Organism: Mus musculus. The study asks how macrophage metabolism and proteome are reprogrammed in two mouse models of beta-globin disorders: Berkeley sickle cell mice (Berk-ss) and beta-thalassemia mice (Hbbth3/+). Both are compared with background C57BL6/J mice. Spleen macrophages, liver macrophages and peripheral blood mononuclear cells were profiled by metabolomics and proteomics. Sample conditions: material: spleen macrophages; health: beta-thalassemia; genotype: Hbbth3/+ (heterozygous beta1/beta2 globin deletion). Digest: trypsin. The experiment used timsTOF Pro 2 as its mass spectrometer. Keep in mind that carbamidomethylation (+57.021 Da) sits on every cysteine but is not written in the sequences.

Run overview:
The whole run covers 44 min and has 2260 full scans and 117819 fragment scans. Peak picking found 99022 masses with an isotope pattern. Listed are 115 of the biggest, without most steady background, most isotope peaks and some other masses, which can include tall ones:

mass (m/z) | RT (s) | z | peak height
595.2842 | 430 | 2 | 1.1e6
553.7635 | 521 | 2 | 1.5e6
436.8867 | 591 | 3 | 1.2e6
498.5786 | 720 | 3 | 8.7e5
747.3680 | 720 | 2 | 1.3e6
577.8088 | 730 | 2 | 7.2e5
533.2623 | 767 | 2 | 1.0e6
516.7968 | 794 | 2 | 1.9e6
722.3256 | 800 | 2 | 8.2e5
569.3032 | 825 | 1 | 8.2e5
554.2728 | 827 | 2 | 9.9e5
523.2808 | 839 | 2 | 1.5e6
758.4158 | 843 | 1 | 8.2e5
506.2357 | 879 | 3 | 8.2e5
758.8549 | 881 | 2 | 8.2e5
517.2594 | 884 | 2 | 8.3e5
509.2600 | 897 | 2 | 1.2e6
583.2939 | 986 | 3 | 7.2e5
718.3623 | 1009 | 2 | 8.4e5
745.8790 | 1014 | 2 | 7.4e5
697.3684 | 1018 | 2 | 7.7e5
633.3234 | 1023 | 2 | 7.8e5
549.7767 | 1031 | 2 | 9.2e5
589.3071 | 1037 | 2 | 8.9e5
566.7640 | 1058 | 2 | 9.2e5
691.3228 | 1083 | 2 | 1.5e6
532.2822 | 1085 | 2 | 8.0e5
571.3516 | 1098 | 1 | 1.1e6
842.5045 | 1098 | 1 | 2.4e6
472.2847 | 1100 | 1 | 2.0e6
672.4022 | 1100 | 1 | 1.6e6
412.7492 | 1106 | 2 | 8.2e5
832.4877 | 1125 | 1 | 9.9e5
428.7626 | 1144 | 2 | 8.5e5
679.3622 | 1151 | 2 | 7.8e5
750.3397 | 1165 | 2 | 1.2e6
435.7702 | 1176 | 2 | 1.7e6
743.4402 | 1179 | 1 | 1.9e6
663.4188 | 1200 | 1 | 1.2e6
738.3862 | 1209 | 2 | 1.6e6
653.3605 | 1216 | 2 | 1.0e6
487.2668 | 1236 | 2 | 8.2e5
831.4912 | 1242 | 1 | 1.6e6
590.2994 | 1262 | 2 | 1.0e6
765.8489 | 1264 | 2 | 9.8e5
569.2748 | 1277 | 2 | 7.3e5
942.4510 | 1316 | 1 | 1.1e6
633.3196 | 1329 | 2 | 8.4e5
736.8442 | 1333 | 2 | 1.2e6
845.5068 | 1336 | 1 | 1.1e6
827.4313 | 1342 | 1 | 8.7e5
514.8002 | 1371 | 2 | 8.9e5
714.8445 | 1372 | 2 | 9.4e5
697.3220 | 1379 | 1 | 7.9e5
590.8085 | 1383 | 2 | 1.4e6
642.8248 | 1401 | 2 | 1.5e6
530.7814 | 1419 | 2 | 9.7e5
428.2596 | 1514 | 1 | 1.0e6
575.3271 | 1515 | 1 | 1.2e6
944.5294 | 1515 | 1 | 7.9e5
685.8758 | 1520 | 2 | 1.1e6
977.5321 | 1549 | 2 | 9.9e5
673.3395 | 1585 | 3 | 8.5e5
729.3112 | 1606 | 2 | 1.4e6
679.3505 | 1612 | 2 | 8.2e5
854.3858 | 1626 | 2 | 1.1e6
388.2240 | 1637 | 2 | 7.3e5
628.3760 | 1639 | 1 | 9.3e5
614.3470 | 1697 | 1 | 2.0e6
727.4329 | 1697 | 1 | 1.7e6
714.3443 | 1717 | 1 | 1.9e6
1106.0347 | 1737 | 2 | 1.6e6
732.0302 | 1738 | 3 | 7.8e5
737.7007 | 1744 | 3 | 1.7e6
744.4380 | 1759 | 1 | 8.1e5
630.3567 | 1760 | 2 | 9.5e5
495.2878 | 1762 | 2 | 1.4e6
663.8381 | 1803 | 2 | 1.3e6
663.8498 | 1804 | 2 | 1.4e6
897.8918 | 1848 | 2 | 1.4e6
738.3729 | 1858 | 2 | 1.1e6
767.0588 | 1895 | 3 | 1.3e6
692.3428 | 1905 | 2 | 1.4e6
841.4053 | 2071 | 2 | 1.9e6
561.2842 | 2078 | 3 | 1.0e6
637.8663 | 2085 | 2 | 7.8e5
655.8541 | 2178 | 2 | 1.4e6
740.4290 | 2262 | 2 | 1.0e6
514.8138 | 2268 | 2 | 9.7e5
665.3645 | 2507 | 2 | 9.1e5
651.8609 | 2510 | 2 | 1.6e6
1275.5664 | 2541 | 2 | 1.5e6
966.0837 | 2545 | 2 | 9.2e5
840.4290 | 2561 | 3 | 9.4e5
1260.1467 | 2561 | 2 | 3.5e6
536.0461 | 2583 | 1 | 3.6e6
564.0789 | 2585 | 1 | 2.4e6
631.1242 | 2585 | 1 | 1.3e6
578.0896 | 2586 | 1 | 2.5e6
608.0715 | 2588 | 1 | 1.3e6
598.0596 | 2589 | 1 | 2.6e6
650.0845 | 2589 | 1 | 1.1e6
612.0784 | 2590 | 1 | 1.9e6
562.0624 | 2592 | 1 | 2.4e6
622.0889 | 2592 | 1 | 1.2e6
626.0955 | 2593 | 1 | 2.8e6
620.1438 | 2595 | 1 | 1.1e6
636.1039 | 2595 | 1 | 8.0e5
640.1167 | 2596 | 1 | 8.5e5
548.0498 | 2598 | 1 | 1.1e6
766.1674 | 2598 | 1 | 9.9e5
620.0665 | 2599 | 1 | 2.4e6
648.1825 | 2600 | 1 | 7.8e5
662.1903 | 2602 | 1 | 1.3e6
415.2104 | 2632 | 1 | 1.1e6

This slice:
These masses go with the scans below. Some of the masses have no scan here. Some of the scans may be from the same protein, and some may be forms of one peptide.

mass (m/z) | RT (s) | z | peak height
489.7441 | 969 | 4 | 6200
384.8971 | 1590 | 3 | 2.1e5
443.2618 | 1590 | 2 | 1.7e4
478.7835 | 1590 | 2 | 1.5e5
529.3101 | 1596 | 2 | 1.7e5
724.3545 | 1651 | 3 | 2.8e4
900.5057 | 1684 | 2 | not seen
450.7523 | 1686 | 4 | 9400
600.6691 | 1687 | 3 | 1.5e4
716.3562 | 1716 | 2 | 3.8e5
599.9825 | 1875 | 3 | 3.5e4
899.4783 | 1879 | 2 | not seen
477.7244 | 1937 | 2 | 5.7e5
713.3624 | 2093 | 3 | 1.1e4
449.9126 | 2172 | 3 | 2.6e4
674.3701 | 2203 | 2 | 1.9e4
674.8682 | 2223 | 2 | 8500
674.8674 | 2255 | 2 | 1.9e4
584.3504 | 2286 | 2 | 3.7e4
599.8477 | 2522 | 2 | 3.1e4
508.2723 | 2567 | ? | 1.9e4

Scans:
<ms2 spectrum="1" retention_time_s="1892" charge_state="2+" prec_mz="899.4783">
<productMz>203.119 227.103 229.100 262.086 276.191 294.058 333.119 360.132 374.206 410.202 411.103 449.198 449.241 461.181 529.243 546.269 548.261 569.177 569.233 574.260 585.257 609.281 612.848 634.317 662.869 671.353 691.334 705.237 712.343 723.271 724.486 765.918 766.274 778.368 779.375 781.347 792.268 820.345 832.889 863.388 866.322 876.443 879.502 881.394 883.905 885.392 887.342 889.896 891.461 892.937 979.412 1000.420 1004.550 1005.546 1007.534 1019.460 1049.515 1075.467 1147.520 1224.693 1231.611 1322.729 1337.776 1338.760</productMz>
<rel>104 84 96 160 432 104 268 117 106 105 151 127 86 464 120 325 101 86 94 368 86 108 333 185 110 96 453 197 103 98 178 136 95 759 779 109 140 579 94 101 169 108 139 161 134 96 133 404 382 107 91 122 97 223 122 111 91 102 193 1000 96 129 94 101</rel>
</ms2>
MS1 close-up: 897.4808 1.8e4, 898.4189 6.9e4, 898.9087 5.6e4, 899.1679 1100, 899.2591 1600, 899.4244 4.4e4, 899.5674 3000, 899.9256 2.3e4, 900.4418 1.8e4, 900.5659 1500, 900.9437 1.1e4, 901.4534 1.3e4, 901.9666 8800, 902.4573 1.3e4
Match: TCAQLPPCFPIKIPR (prob. 0.90)
Source protein: Eosinophil peroxidase (Epx, P49290)
Peak assignments: {"y10": 1224.693, "y10(2+)": 612.848, "y11": 1337.776, "b2": 262.086, "b3": 333.119, "b4": 461.181, "b5": 574.260, "b9": 1075.467, "a5": 546.269, "int CAQ": 360.132, "int PPCFPI": 712.343}

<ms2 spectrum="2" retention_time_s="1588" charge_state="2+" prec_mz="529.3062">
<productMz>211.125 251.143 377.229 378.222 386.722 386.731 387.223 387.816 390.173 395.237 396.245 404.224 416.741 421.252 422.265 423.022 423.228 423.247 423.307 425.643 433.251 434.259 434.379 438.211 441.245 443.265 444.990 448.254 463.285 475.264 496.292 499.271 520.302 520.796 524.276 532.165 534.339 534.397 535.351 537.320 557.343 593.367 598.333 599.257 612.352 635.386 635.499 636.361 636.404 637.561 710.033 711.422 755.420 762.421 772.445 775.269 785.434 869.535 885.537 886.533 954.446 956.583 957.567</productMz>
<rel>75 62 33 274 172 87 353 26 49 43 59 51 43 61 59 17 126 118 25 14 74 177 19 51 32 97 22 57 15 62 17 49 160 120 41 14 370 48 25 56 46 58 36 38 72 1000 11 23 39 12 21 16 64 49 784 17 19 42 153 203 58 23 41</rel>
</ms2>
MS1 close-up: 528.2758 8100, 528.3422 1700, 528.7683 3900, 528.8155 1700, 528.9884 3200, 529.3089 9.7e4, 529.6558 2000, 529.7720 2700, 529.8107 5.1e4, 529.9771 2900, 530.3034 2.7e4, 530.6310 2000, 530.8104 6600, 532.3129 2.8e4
Match: TALHTLFVR (prob. 0.99)
Source protein: Eosinophil peroxidase (Epx, P49290)
Peak assignments: {"y3": 421.252, "y4": 534.339, "y5": 635.386, "y6": 772.445, "y6(2+)": 386.731, "y7": 885.537, "y7(2+)": 443.265, "y8": 956.583, "b4": 423.228, "b5": 524.276, "y3-NH3": 404.224, "y6-NH3": 755.420, "y7-H2O(2+)": 434.259, "b8-H2O(2+)": 433.251, "a4": 395.237, "precursor-H2O(2+)": 520.302, "precursor-NH3(2+)": 520.796}

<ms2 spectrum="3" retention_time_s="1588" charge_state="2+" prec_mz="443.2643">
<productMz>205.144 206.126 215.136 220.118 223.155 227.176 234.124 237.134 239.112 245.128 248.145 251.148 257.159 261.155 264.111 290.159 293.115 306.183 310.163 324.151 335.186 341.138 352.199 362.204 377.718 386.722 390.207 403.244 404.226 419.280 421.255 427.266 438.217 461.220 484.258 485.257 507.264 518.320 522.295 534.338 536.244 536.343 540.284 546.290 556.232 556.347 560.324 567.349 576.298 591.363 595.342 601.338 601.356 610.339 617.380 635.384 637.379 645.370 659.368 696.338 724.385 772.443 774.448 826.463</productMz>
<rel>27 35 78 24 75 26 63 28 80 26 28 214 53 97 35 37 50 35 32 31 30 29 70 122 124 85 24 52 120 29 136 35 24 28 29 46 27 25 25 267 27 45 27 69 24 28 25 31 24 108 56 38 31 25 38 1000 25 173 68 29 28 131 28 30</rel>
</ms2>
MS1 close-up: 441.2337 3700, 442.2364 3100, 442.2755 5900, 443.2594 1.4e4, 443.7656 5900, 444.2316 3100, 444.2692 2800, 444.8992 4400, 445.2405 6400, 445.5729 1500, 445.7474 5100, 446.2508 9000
Compared with scan 2, the neutral mass is about 172.08 Da lighter. Shared peaks include scan 2's y3, y4, y5, y6 and y6(2+). Moved by the same mass: scan 2's b4 to 251.148 (b2 here), b5 to 352.199 (b3 here).
Match: LHTLFVR (prob. 0.95)
Source protein: Eosinophil peroxidase (Epx, P49290)
Peak assignments: {"y3": 421.255, "y4": 534.338, "y5": 635.384, "y6": 772.443, "y6(2+)": 386.722, "b2": 251.148, "b3": 352.199, "y2-NH3": 257.159, "y3-H2O": 403.244, "y3-NH3": 404.226, "y5-H2O": 617.380, "y6-H2O(2+)": 377.718, "a2": 223.155, "int HT": 239.112, "int TLF": 362.204}

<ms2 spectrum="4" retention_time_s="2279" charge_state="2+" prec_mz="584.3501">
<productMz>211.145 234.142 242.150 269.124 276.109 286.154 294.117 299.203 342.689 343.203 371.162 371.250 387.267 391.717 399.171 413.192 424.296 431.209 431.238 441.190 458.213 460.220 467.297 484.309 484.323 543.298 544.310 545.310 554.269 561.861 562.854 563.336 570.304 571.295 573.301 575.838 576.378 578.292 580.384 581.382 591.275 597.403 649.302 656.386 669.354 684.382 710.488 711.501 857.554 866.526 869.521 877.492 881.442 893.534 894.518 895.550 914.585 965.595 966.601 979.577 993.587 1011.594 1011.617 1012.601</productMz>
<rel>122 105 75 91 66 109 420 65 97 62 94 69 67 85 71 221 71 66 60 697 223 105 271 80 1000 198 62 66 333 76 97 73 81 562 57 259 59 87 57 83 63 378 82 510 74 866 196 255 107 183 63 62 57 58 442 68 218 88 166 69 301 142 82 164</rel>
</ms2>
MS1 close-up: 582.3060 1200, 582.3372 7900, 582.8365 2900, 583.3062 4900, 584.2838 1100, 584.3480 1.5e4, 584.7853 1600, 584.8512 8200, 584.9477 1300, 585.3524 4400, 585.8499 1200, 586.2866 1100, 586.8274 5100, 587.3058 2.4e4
Match: RN(-nh3)GFLLPLVR (prob. 0.75)
Source protein: Eosinophil peroxidase (Epx, P49290), if the peptide is right
Peak assignments: {"y3": 387.267, "y4": 484.323, "y5": 597.403, "y5(2+)": 299.203, "y6": 710.488, "y7": 857.554, "y8": 914.585, "y9": 1011.594, "b4": 458.213, "b5": 571.295, "b5(2+)": 286.154, "b6": 684.382, "b6(2+)": 342.689, "b8": 894.518, "b9": 993.587, "y4-NH3": 467.297, "y5-NH3": 580.384, "b3-NH3": 294.117, "b4-NH3": 441.190, "b5-NH3": 554.269, "b8-NH3": 877.492, "a5": 543.298, "a6": 656.386, "a8": 866.526, "a9": 965.595, "precursor-NH3(2+)": 575.838, "int LP": 211.145, "y9 isotope": 1012.601}

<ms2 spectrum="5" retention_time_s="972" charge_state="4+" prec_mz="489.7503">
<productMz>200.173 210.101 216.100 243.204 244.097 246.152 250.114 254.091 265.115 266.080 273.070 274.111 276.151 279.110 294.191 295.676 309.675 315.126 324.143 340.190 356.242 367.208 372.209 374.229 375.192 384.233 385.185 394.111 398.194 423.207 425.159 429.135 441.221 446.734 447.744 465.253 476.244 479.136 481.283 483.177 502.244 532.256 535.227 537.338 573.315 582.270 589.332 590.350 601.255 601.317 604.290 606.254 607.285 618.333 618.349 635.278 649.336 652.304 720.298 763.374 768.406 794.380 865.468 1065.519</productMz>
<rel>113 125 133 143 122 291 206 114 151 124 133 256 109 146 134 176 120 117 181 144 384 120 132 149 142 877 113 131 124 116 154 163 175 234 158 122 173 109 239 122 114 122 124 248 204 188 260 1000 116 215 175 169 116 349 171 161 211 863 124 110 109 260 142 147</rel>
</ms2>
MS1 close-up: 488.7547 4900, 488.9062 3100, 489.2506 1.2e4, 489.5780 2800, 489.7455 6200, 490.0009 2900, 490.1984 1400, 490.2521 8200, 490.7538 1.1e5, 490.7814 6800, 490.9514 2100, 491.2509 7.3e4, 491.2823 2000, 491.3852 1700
Match: RLNPHWSGDKLYNEAR (prob. 0.99)
Source protein: Eosinophil peroxidase (Epx, P49290)
Peak assignments: {"y2": 246.152, "y3": 375.192, "y5": 652.304, "y9": 1065.519, "b3": 384.233, "b4": 481.283, "b5": 618.349, "b5(2+)": 309.675, "b9(2+)": 532.256, "y5-NH3": 635.278, "b3-NH3": 367.208, "b5-NH3": 601.317, "a3": 356.242, "a5": 590.350, "int NEA": 315.126}

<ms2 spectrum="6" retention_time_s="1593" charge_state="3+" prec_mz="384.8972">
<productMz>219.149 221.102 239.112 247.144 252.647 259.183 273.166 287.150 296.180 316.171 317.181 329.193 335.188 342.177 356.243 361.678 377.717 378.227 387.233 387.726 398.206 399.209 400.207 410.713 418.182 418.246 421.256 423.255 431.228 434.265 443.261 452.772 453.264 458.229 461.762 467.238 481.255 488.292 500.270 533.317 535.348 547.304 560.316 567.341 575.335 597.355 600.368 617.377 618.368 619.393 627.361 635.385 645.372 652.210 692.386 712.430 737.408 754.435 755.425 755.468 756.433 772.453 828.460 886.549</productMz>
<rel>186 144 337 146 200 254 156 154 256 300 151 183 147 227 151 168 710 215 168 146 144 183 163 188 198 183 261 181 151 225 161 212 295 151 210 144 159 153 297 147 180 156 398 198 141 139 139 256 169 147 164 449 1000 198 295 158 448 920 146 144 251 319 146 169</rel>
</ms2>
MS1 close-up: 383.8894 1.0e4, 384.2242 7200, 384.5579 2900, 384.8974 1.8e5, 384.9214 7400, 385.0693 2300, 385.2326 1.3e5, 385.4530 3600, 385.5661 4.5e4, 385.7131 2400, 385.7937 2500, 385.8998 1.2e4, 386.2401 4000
Match: unassigned

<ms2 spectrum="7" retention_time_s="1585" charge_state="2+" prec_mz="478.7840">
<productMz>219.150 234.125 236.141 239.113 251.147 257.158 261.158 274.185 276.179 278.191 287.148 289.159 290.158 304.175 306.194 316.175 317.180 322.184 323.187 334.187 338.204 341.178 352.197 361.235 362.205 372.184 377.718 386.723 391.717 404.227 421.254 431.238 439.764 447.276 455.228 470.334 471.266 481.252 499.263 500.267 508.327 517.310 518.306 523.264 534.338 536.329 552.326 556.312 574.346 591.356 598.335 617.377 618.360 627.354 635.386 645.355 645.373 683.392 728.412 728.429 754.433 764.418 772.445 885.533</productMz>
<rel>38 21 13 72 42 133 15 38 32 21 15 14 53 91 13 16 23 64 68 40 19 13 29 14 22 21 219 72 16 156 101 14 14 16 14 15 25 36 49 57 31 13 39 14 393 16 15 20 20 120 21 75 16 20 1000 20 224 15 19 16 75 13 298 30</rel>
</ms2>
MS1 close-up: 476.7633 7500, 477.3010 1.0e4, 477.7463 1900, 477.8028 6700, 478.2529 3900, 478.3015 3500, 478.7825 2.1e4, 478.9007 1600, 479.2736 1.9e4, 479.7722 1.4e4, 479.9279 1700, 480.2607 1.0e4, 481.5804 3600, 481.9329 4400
Relative to scan 3, this peptide measures about 71.04 Da heavier. The two peak together, so the shorter may have broken off the longer in the ion source. The peaks in common include that scan's y3, y4, y5, y6 and y6(2+). Shifted by that mass: scan 3's b2 to 322.184 (b3 here).
Match: ALHTLFVR (prob. 0.99)
Source protein: Eosinophil peroxidase (Epx, P49290)
Peak assignments: {"y2": 274.185, "y3": 421.254, "y4": 534.338, "y5": 635.386, "y6": 772.445, "y6(2+)": 386.723, "y7": 885.533, "b3": 322.184, "b5": 536.329, "b6": 683.392, "y2-NH3": 257.158, "y3-NH3": 404.227, "y4-NH3": 517.310, "y5-H2O": 617.377, "y5-NH3": 618.360, "y6-H2O": 754.433, "y6-H2O(2+)": 377.718, "b3-H2O": 304.175, "b5-H2O": 518.306, "int HT": 239.113, "int LH": 251.147, "int LF": 261.158, "int LHT-H2O": 334.187, "int LHT": 352.197, "int TLF": 362.205, "int HTLF": 499.263}

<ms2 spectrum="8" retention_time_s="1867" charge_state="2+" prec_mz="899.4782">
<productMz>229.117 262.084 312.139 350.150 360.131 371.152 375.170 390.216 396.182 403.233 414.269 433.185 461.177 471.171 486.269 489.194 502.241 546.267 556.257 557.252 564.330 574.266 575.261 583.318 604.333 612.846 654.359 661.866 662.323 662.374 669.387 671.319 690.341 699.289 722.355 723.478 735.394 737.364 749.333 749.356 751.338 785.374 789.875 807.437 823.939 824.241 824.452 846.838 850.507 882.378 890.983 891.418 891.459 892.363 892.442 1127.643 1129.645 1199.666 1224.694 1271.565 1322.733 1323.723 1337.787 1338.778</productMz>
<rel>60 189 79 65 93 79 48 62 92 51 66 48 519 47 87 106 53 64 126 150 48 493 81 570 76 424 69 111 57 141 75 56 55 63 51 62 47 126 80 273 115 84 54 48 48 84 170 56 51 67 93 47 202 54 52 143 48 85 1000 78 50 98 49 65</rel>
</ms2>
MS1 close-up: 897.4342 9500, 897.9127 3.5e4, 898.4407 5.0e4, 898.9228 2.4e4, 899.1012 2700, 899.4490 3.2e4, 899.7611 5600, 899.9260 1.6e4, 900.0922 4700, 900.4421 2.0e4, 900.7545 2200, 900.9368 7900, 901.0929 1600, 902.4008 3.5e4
Same precursor as scan 1 and at about the same time. Recurring here: scan 1's b2, b4, b5, y10, y10(2+) and y11.
Match: TCAQLPPCFPIKIPR (prob. 0.90)
Source protein: Eosinophil peroxidase (Epx, P49290)
Peak assignments: {"y6": 723.478, "y9": 1127.643, "y9(2+)": 564.330, "y10": 1224.694, "y10(2+)": 612.846, "y11": 1337.787, "y11(2+)": 669.387, "b2": 262.084, "b4": 461.177, "b5": 574.266, "b6": 671.319, "y10-NH3(2+)": 604.333, "b5-H2O": 556.257, "b7-NH3": 751.338, "a4": 433.185, "a5": 546.267, "precursor-NH3(2+)": 890.983, "int CAQ": 360.131}

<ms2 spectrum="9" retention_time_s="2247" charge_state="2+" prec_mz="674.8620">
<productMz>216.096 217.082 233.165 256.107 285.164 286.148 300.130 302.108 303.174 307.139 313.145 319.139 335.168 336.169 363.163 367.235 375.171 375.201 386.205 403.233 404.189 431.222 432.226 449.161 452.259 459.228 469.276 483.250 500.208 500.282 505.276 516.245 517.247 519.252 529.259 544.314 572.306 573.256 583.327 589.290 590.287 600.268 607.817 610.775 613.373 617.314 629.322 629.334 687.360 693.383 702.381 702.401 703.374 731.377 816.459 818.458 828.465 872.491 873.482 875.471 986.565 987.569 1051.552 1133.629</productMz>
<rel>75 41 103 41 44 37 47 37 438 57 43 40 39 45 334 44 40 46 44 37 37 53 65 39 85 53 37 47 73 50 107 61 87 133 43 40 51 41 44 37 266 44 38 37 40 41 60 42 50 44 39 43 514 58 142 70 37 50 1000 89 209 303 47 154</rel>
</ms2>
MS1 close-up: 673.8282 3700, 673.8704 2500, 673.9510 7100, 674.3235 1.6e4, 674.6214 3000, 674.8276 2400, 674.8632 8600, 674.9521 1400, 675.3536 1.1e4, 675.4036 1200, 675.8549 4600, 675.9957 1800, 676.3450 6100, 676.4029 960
Match: TNFLGLLATN(deam)QR (prob. 0.98)
Source protein: Eosinophil peroxidase (Epx, P49290)
Peak assignments: {"y2": 303.174, "y4": 519.252, "y5": 590.287, "y6": 703.374, "y7": 816.459, "y8": 873.482, "y9": 986.565, "y10": 1133.629, "b2": 216.096, "b3": 363.163, "y2-NH3": 286.148, "y5-NH3": 573.256, "b4-NH3": 459.228, "b5-NH3": 516.245, "b6-NH3": 629.334, "a3": 335.168, "int TN(deam)": 217.082, "int NFL": 375.201, "int NFLG": 432.226}

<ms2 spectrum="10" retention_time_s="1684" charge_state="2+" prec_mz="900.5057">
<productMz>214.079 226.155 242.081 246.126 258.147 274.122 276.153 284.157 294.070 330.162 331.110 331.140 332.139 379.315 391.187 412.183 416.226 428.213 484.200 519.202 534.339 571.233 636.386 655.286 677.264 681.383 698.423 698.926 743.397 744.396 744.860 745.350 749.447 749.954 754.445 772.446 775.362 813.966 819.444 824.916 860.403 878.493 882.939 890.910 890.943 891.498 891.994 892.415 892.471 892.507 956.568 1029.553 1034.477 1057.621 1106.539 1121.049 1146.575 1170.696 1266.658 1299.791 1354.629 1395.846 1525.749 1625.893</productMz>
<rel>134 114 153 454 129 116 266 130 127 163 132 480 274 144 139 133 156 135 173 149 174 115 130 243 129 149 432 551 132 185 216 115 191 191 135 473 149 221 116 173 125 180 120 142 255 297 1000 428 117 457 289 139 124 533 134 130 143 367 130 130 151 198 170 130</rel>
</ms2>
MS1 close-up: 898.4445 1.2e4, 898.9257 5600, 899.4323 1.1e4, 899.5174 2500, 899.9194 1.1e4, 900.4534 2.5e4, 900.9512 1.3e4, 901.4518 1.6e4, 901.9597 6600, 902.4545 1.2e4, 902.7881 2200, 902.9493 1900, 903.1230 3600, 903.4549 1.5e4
Relative to scan 2, the neutral mass is about 742.40 Da heavier. Shared peaks include that scan's y4, y6 and y8. Moved by the same mass: that scan's b5 to 1266.658 (b12 here).
Match: SSETPKLTALHTLFVR (prob. 0.90)
Source protein: Eosinophil peroxidase (Epx, P49290)
Peak assignments: {"y4": 534.339, "y6": 772.446, "y8": 956.568, "y9": 1057.621, "y10": 1170.696, "y12": 1395.846, "y12(2+)": 698.423, "b7": 743.397, "b12": 1266.658, "b15": 1625.893, "y6-H2O": 754.445, "b5-H2O": 484.200, "b13-H2O(2+)": 681.383, "precursor-H2O(2+)": 891.498, "precursor-NH3(2+)": 891.994, "y12(2+) isotope": 698.926}

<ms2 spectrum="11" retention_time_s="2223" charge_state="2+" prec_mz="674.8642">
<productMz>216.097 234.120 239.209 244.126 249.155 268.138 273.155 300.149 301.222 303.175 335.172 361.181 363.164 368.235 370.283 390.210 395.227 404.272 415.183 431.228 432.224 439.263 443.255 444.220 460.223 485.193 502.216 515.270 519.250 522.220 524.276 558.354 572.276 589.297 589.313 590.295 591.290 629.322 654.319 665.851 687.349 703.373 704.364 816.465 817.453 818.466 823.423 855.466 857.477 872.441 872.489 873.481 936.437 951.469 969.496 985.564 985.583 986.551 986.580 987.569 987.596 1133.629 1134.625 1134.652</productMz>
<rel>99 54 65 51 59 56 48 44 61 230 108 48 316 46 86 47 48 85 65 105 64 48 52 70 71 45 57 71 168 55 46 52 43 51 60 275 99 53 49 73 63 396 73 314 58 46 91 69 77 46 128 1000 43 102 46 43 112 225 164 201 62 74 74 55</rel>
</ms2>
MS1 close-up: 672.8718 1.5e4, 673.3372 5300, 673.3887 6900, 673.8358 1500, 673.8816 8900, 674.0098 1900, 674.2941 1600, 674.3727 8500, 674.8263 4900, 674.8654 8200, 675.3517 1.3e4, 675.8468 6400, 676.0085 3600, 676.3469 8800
Same precursor as scan 9 and at about the same time. Shared peaks include scan 9's y2, y4, y5, y6, y7, y8, y9 and y10.
Match: TNFLGLLATN(deam)QR (prob. 0.95)
Source protein: Eosinophil peroxidase (Epx, P49290)
Peak assignments: {"y2": 303.175, "y4": 519.250, "y5": 590.295, "y6": 703.373, "y7": 816.465, "y8": 873.481, "y9": 986.551, "y10": 1133.629, "b2": 216.097, "b3": 363.164, "y4-NH3": 502.216, "y5-H2O": 572.276, "y8-H2O": 855.466, "b5-H2O": 515.270, "b6-NH3": 629.322, "a3": 335.172, "precursor-H2O(2+)": 665.851, "int NFLG": 432.224, "y10 isotope": 1134.625}

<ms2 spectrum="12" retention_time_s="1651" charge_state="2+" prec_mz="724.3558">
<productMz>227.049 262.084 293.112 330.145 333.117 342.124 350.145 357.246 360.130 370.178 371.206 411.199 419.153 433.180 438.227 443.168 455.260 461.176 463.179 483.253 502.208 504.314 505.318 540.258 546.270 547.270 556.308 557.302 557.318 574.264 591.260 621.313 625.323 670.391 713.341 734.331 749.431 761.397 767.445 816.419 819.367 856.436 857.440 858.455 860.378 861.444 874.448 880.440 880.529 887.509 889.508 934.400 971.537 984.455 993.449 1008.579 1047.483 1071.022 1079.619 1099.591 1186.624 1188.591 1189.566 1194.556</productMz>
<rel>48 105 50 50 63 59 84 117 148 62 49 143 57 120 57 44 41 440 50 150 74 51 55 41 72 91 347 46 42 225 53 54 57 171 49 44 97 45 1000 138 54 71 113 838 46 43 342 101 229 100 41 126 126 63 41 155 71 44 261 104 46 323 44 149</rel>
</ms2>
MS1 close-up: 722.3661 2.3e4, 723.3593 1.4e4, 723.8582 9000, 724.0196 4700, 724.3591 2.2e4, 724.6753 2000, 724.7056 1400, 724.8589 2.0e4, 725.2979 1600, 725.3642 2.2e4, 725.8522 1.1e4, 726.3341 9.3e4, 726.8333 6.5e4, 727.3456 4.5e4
Relative to scan 8, this peptide measures about 350.24 Da lighter. Recurring here: scan 8's b2, b4 and b5. Moved by the same mass: that scan's y10 to 874.448 (y7 here).
Match: TCAQLP(ox)PCFPIK (prob. 0.70)
Source protein: Eosinophil peroxidase (Epx, P49290), if the peptide is right
Peak assignments: {"y3": 357.246, "y4": 504.314, "y6": 761.397, "y7": 874.448, "y10": 1186.624, "b2": 262.084, "b3": 333.117, "b4": 461.176, "b5": 574.264, "b4-H2O": 443.168, "a5": 546.270}

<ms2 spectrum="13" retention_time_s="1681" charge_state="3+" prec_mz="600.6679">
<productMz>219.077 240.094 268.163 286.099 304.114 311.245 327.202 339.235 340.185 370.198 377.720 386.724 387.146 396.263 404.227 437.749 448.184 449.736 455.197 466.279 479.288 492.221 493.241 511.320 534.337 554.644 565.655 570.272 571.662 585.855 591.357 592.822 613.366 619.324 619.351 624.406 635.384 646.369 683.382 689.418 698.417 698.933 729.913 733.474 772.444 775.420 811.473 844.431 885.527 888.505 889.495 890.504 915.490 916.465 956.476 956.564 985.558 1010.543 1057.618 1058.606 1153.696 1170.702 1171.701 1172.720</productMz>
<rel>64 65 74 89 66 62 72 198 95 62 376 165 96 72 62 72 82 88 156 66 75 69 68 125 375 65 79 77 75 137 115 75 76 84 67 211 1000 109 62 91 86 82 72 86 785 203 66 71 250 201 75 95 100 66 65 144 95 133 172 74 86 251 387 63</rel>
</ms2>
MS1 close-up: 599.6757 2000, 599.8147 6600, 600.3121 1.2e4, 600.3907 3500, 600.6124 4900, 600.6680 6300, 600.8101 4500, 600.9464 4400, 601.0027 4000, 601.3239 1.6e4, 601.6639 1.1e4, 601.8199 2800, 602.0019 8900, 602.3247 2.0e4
The same neutral mass as scan 10, at another charge and at about the same time. Recurring here: that scan's y4, y6, y8, y9, y10 and y12(2+).
Match: SSETPKLTALHTLFVR (prob. 0.99)
Source protein: Eosinophil peroxidase (Epx, P49290)
Peak assignments: {"y4": 534.337, "y5": 635.384, "y6": 772.444, "y6(2+)": 386.724, "y7": 885.527, "y8": 956.564, "y9": 1057.618, "y10": 1170.702, "y10(2+)": 585.855, "y12(2+)": 698.417, "y15(3+)": 571.662, "b3": 304.114, "b8": 844.431, "b9": 915.490, "y3-NH3": 404.227, "y6-H2O(2+)": 377.720, "y12-H2O(2+)": 689.418, "b3-H2O": 286.099, "b4-H2O": 387.146, "b9-NH3(2+)": 449.736, "b10-H2O": 1010.543, "int TPK": 327.202, "int PKLTA": 511.320, "int PKLTAL": 624.406}

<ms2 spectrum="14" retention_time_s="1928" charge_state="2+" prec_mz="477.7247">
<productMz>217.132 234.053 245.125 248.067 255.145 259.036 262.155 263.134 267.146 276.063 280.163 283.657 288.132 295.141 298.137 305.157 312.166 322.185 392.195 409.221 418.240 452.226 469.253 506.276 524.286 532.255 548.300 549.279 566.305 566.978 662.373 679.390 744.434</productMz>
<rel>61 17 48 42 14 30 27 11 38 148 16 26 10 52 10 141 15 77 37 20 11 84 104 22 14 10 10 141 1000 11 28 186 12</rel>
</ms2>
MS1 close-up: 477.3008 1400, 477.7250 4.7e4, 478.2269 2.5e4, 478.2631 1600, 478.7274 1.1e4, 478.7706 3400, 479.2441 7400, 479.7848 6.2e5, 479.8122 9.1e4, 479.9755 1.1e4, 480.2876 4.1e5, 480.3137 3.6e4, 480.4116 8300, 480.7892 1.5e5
Match: DCIPFFR (prob. 0.99)
Source protein: Eosinophil peroxidase (Epx, P49290) (or a close relative)
Peak assignments: {"y2": 322.185, "y3": 469.253, "y4": 566.305, "y4(2+)": 283.657, "y5": 679.390, "b2": 276.063, "y2-NH3": 305.157, "y3-NH3": 452.226, "y4-NH3": 549.279, "a2": 248.067, "int PF-CO": 217.132, "int PF": 245.125, "int FF-CO": 267.146, "int FF": 295.141, "int PFF": 392.195}

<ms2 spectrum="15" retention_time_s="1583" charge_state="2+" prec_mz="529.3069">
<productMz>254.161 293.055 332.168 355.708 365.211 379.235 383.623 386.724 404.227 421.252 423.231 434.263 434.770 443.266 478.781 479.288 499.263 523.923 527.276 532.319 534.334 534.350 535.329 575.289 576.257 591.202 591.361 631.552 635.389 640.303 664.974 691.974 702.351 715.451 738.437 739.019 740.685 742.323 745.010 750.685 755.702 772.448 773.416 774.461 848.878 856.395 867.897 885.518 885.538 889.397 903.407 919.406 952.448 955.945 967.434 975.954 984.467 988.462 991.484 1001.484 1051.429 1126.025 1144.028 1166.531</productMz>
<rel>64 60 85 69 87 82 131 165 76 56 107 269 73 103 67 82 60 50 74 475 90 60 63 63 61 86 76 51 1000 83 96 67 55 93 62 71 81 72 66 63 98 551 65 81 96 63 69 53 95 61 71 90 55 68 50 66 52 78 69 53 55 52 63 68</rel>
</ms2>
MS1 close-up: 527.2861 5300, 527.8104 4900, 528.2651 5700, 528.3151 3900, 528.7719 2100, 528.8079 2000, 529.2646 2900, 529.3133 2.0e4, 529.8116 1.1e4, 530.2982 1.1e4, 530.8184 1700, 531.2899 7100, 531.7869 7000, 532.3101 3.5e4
The same precursor as scan 2 and at about the same time. Recurring here: that scan's b4, y3, y4, y5, y6, y6(2+), y7 and y7(2+).
Match: TALHTLFVR (prob. 0.99)
Source protein: Eosinophil peroxidase (Epx, P49290)
Peak assignments: {"y3": 421.252, "y4": 534.334, "y5": 635.389, "y6": 772.448, "y6(2+)": 386.724, "y7": 885.518, "y7(2+)": 443.266, "y8(2+)": 478.781, "b4": 423.231, "y3-NH3": 404.227, "y7-H2O(2+)": 434.263, "int HTLF": 499.263}

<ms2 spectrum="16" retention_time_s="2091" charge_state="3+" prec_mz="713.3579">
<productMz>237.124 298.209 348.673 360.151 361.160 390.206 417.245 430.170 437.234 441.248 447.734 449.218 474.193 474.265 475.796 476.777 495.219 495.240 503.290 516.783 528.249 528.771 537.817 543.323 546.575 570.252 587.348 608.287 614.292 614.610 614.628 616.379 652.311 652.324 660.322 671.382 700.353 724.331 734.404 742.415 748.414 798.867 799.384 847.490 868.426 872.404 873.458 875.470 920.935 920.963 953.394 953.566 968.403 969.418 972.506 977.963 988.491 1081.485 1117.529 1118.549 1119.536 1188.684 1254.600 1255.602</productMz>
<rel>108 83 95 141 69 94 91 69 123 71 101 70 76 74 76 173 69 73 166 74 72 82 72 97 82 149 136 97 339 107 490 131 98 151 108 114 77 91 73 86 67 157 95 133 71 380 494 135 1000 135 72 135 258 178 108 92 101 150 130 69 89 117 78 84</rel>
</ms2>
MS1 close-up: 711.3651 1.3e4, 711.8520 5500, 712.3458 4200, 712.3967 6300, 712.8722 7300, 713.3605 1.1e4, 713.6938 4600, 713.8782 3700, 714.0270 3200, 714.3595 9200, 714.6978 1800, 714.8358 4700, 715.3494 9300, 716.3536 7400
Match: ALLPFDNLHEDPCLLTNR (prob. 0.99)
Source protein: Eosinophil peroxidase (Epx, P49290)
Peak assignments: {"y3": 390.206, "y4": 503.290, "y5": 616.379, "y7": 873.458, "y7(2+)": 437.234, "y8": 988.491, "y9": 1117.529, "y10": 1254.600, "y13(2+)": 798.867, "y14(2+)": 872.404, "y15(2+)": 920.935, "y15(3+)": 614.292, "b3": 298.209, "int LHED": 495.219, "y15(3+) isotope": 614.628, "y10 isotope": 1255.602}

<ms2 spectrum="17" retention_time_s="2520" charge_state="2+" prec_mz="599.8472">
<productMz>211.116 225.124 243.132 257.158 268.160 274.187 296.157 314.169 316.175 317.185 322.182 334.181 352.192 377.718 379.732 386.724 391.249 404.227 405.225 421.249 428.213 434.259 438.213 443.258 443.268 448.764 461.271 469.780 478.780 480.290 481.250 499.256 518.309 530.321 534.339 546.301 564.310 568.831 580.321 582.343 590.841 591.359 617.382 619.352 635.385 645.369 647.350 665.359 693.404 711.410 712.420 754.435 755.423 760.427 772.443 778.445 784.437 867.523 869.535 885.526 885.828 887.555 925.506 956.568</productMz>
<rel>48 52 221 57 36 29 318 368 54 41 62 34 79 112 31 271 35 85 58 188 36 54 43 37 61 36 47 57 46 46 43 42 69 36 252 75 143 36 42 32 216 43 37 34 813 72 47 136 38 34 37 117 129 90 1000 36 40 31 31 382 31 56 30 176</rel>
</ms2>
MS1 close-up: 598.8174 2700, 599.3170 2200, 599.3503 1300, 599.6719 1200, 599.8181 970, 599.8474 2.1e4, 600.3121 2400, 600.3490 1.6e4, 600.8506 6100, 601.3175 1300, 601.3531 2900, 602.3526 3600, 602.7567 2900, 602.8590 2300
Compared with scan 15, the neutral mass is about 141.08 Da heavier. Recurring here: that scan's y3, y4, y5, y6, y6(2+), y7, y7(2+) and y8(2+). Shifted by that mass: that scan's b4 to 564.310 (b5 here).
Match: (fo)-LTALHTLFVR (prob. 0.90)
Source protein: Eosinophil peroxidase (Epx, P49290)
Peak assignments: {"y2": 274.187, "y3": 421.249, "y4": 534.339, "y5": 635.385, "y6": 772.443, "y6(2+)": 386.724, "y7": 885.526, "y7(2+)": 443.268, "y8": 956.568, "y8(2+)": 478.780, "b2": 243.132, "b3": 314.169, "b5": 564.310, "b6": 665.359, "b7": 778.445, "b8": 925.506, "y2-NH3": 257.158, "y3-NH3": 404.227, "y5-H2O": 617.382, "y6-H2O": 754.435, "y6-NH3": 755.423, "y6-H2O(2+)": 377.718, "y7-H2O": 867.523, "y7-H2O(2+)": 434.259, "y8-H2O(2+)": 469.780, "b2-H2O": 225.124, "b3-H2O": 296.157, "b5-H2O": 546.301, "b6-H2O": 647.350, "b7-H2O": 760.427, "precursor-H2O(2+)": 590.841, "int TLFV": 461.271}

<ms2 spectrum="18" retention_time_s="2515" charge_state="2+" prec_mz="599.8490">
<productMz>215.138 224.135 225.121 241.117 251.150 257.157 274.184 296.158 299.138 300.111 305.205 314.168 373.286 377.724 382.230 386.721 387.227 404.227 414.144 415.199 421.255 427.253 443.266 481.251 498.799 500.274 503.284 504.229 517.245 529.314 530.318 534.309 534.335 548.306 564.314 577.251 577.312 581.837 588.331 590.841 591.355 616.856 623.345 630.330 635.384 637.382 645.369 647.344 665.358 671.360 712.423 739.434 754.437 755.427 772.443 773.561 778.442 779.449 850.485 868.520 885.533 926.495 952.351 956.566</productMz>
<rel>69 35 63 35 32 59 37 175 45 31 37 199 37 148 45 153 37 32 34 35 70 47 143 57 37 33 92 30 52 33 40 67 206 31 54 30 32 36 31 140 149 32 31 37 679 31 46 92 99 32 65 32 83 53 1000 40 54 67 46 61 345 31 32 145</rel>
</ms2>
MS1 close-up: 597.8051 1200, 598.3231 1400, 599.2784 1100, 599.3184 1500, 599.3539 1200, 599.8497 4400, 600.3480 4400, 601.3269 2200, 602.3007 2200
The same precursor as scan 17 and at about the same time. Recurring here: scan 17's y3, y4, y5, y6, y6(2+), y7, y7(2+) and y8.
Match: (fo)-LTALHTLFVR (prob. 0.90)
Source protein: Eosinophil peroxidase (Epx, P49290)
Peak assignments: {"y2": 274.184, "y3": 421.255, "y4": 534.335, "y5": 635.384, "y6": 772.443, "y6(2+)": 386.721, "y7": 885.533, "y7(2+)": 443.266, "y8": 956.566, "y9(2+)": 529.314, "b3": 314.168, "b4": 427.253, "b5": 564.314, "b6": 665.358, "b7": 778.442, "y2-NH3": 257.157, "y3-NH3": 404.227, "y6-H2O": 754.437, "y6-NH3": 755.427, "y6-H2O(2+)": 377.724, "b2-H2O": 225.121, "b3-H2O": 296.158, "b6-H2O": 647.344, "a2": 215.138, "precursor-H2O(2+)": 590.841, "int LH": 251.150}

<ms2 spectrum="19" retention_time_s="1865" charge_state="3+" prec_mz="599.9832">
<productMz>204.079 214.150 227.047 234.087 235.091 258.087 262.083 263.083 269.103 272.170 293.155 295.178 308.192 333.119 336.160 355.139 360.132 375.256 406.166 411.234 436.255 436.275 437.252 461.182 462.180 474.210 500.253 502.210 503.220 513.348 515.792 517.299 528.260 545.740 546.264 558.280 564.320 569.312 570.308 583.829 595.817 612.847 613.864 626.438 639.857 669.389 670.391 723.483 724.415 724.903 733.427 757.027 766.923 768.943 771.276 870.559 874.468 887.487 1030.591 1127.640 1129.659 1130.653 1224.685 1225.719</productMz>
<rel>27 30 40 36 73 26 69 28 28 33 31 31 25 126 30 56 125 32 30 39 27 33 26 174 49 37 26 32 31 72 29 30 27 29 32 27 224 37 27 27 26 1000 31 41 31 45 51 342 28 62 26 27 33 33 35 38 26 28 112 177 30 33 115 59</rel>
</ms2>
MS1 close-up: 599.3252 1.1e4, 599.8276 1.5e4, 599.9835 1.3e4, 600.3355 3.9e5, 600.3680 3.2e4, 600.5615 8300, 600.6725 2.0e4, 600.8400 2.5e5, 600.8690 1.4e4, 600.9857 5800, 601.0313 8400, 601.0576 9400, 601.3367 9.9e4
Same neutral mass as scan 8, at another charge and at about the same time. Recurring here: that scan's b2, b4, y6, y9, y9(2+), y10, y10(2+) and y11(2+).
Match: TCAQLPPCFPIKIPR (prob. 0.99)
Source protein: Eosinophil peroxidase (Epx, P49290)
Peak assignments: {"y2": 272.170, "y4": 513.348, "y5": 626.438, "y6": 723.483, "y7": 870.559, "y8": 1030.591, "y8(2+)": 515.792, "y9": 1127.640, "y9(2+)": 564.320, "y10": 1224.685, "y10(2+)": 612.847, "y11(2+)": 669.389, "y12(2+)": 733.427, "y13(2+)": 768.943, "b2": 262.083, "b3": 333.119, "b4": 461.182, "y12-NH3(2+)": 724.903, "a2": 234.087, "int PPC": 355.139, "int CAQ": 360.132, "int QLPP": 436.255, "int PPCF": 502.210}

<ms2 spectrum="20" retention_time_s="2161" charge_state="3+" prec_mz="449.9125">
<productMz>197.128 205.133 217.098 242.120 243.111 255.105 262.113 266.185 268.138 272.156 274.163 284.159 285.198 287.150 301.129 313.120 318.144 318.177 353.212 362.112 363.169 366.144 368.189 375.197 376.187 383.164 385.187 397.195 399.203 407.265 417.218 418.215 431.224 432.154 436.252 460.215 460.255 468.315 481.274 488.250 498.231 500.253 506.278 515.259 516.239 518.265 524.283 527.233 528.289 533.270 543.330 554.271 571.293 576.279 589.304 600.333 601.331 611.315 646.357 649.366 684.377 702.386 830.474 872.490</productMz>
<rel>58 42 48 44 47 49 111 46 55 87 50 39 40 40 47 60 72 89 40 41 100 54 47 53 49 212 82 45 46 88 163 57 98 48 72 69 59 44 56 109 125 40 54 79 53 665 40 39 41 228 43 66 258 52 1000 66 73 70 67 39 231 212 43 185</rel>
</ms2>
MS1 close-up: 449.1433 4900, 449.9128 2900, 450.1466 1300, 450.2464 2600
Compared with scan 9, the neutral mass is about 0.99 Da lighter. Recurring here: that scan's b3. Moved by the same mass: that scan's y4 to 518.265, y5 to 589.304, y6 to 702.386, y8 to 872.490.
Match: TNFLGLLATNQR (prob. 0.99)
Source protein: Eosinophil peroxidase (Epx, P49290)
Peak assignments: {"y3": 417.218, "y4": 518.265, "y5": 589.304, "y6": 702.386, "y8": 872.490, "b3": 363.169, "b5": 533.270, "b6": 646.357, "b8": 830.474, "y4-H2O": 500.253, "y5-H2O": 571.293, "y6-H2O": 684.377, "b5-H2O": 515.259, "b5-NH3": 516.239}

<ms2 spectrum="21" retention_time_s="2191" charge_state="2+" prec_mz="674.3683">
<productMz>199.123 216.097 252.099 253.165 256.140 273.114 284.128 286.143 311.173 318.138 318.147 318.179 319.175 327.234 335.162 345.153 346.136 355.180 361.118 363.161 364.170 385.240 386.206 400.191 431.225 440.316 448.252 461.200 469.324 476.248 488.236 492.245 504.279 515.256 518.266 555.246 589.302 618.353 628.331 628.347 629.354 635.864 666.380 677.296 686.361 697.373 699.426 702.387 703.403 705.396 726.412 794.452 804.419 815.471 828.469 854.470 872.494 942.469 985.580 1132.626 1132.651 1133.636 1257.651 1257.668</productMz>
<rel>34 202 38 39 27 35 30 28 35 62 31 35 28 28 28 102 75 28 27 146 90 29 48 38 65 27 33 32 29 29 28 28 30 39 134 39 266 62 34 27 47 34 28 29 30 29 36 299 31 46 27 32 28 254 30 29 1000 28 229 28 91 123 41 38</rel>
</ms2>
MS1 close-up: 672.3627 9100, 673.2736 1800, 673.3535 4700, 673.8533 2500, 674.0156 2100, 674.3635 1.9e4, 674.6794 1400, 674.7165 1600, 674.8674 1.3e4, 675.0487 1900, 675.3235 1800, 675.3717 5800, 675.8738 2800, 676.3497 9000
Same neutral mass as scan 20, at another charge. Recurring here: scan 20's b3, y4, y5, y6 and y8.
Match: TNFLGLLATNQR (prob. 0.99)
Source protein: Eosinophil peroxidase (Epx, P49290)
Peak assignments: {"y4": 518.266, "y5": 589.302, "y6": 702.387, "y7": 815.471, "y8": 872.494, "y9": 985.580, "y10": 1132.651, "b2": 216.097, "b3": 363.161, "b4": 476.248, "y3-NH3": 400.191, "b3-H2O": 345.153, "b3-NH3": 346.136, "b5-H2O": 515.256, "b6-H2O": 628.347, "a4": 448.252, "int FLG": 318.179}

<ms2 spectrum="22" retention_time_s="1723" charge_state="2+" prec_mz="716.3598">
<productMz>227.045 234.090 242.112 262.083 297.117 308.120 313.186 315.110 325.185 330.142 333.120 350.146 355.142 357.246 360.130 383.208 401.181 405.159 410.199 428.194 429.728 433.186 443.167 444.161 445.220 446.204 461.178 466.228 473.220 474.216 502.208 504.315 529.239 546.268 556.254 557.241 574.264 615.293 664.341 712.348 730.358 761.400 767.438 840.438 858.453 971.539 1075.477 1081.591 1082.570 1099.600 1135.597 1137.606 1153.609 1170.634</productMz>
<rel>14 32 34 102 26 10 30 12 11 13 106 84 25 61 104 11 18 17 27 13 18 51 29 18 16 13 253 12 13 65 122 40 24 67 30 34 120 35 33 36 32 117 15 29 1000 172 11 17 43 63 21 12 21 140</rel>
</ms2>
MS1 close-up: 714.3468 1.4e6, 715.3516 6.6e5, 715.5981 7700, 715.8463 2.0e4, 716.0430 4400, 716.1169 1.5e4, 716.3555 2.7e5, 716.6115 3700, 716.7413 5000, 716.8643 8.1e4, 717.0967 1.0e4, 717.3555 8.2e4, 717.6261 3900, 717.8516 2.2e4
Relative to scan 19, the neutral mass is about 366.22 Da lighter. Shared peaks include scan 19's b2, b3 and b4. Moved by the same mass, divided by the ion's charge: scan 19's y9 to 761.400 (y6 here), y10 to 858.453 (y7 here), y10(2+) to 429.728 (y7(2+) here).
Match: TCAQLPPCFPIK (prob. 0.99)
Source protein: Eosinophil peroxidase (Epx, P49290)
Peak assignments: {"y3": 357.246, "y4": 504.315, "y5": 664.341, "y6": 761.400, "y7": 858.453, "y7(2+)": 429.728, "y8": 971.539, "y9": 1099.600, "y10": 1170.634, "b2": 262.083, "b3": 333.120, "b4": 461.178, "b5": 574.264, "b9": 1075.477, "y9-NH3": 1082.570, "y10-NH3": 1153.609, "b3-H2O": 315.110, "b4-H2O": 443.167, "b4-NH3": 444.161, "b5-H2O": 556.254, "b5-NH3": 557.241, "a2": 234.090, "a4": 433.186, "a5": 546.268, "int AQL": 313.186, "int PPC": 355.142, "int CAQ": 360.130, "int PCF": 405.159, "int PPCF": 502.208, "int PCFPI": 615.293, "int PPCFPI": 712.348}

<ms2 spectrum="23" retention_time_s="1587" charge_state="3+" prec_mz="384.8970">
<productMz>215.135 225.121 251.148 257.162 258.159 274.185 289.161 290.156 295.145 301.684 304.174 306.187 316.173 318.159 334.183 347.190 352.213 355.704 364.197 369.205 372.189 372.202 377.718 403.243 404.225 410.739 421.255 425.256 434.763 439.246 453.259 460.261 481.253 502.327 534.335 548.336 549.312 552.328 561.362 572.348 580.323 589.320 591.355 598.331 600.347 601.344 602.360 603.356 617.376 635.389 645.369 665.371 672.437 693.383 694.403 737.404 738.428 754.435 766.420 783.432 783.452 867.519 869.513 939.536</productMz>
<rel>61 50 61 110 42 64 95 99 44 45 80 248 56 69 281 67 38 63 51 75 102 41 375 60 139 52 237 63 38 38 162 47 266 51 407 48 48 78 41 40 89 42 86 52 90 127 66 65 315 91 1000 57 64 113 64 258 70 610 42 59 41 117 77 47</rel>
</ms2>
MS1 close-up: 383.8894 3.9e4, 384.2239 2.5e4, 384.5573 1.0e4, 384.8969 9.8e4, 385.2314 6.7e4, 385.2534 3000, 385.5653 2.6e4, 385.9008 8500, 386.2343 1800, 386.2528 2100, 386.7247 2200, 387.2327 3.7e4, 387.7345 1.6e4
Relative to scan 17, the neutral mass is about 46.01 Da lighter. The peaks in common include that scan's y2, y3 and y4.
Match: LTALHT(-h2o)LFVR (prob. 0.90)
Source protein: Eosinophil peroxidase (Epx, P49290)
Peak assignments: {"y2": 274.185, "y3": 421.255, "y4": 534.335, "y5": 617.376, "y6": 754.435, "y6(2+)": 377.718, "y7": 867.519, "b2": 215.135, "y2-NH3": 257.162, "y3-H2O": 403.243, "y3-NH3": 404.225, "y5-NH3": 600.347, "y6-NH3": 737.404, "y6-NH3(2+)": 369.205, "y7-H2O(2+)": 425.256, "b6-H2O": 601.344, "int LHT(-h2o)-H2O": 316.173, "int LHT(-h2o)": 334.183, "int HT(-h2o)LF": 481.253}

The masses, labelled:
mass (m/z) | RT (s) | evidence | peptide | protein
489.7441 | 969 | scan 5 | RLNPHWSGDKLYNEAR | Epx
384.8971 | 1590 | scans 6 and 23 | LTALHT(-h2o)LFVR | Epx
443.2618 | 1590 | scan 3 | LHTLFVR | Epx
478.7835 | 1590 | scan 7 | ALHTLFVR | Epx
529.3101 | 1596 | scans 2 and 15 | TALHTLFVR | Epx
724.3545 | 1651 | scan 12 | TCAQLP(ox)PCFPIK (uncertain) | Epx, if the peptide is right
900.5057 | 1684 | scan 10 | SSETPKLTALHTLFVR | Epx
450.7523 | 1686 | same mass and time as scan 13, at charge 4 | SSETPKLTALHTLFVR | Epx
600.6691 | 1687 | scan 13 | SSETPKLTALHTLFVR | Epx
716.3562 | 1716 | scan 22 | TCAQLPPCFPIK | Epx
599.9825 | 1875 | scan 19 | TCAQLPPCFPIKIPR | Epx
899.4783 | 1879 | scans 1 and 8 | TCAQLPPCFPIKIPR | Epx
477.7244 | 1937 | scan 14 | DCIPFFR | Epx (or a close relative)
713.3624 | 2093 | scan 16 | ALLPFDNLHEDPCLLTNR | Epx
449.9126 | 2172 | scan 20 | TNFLGLLATNQR | Epx
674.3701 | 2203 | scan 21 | TNFLGLLATNQR | Epx
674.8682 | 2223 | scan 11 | TNFLGLLATN(deam)QR | Epx
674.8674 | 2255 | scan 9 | TNFLGLLATN(deam)QR | Epx
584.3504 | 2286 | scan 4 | RN(-nh3)GFLLPLVR (uncertain) | Epx, if the peptide is right
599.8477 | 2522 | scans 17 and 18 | (fo)-LTALHTLFVR | Epx
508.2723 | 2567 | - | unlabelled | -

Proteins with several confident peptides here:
- Scans 1, 2, 3, 5, 7, 8, 9, 10, 11, 13, 14, 15, 16, 17, 18, 19, 20, 21, 22 and 23: 11 peptides of Eosinophil peroxidase (Epx, P49290). These scans cover residues 257-271, 281-287, 330-341, 348-365, 379-394 and 405-420 of its 716 residues. 1 of the peptides could also come from a close relative. Scans 4 and 12 may belong here too.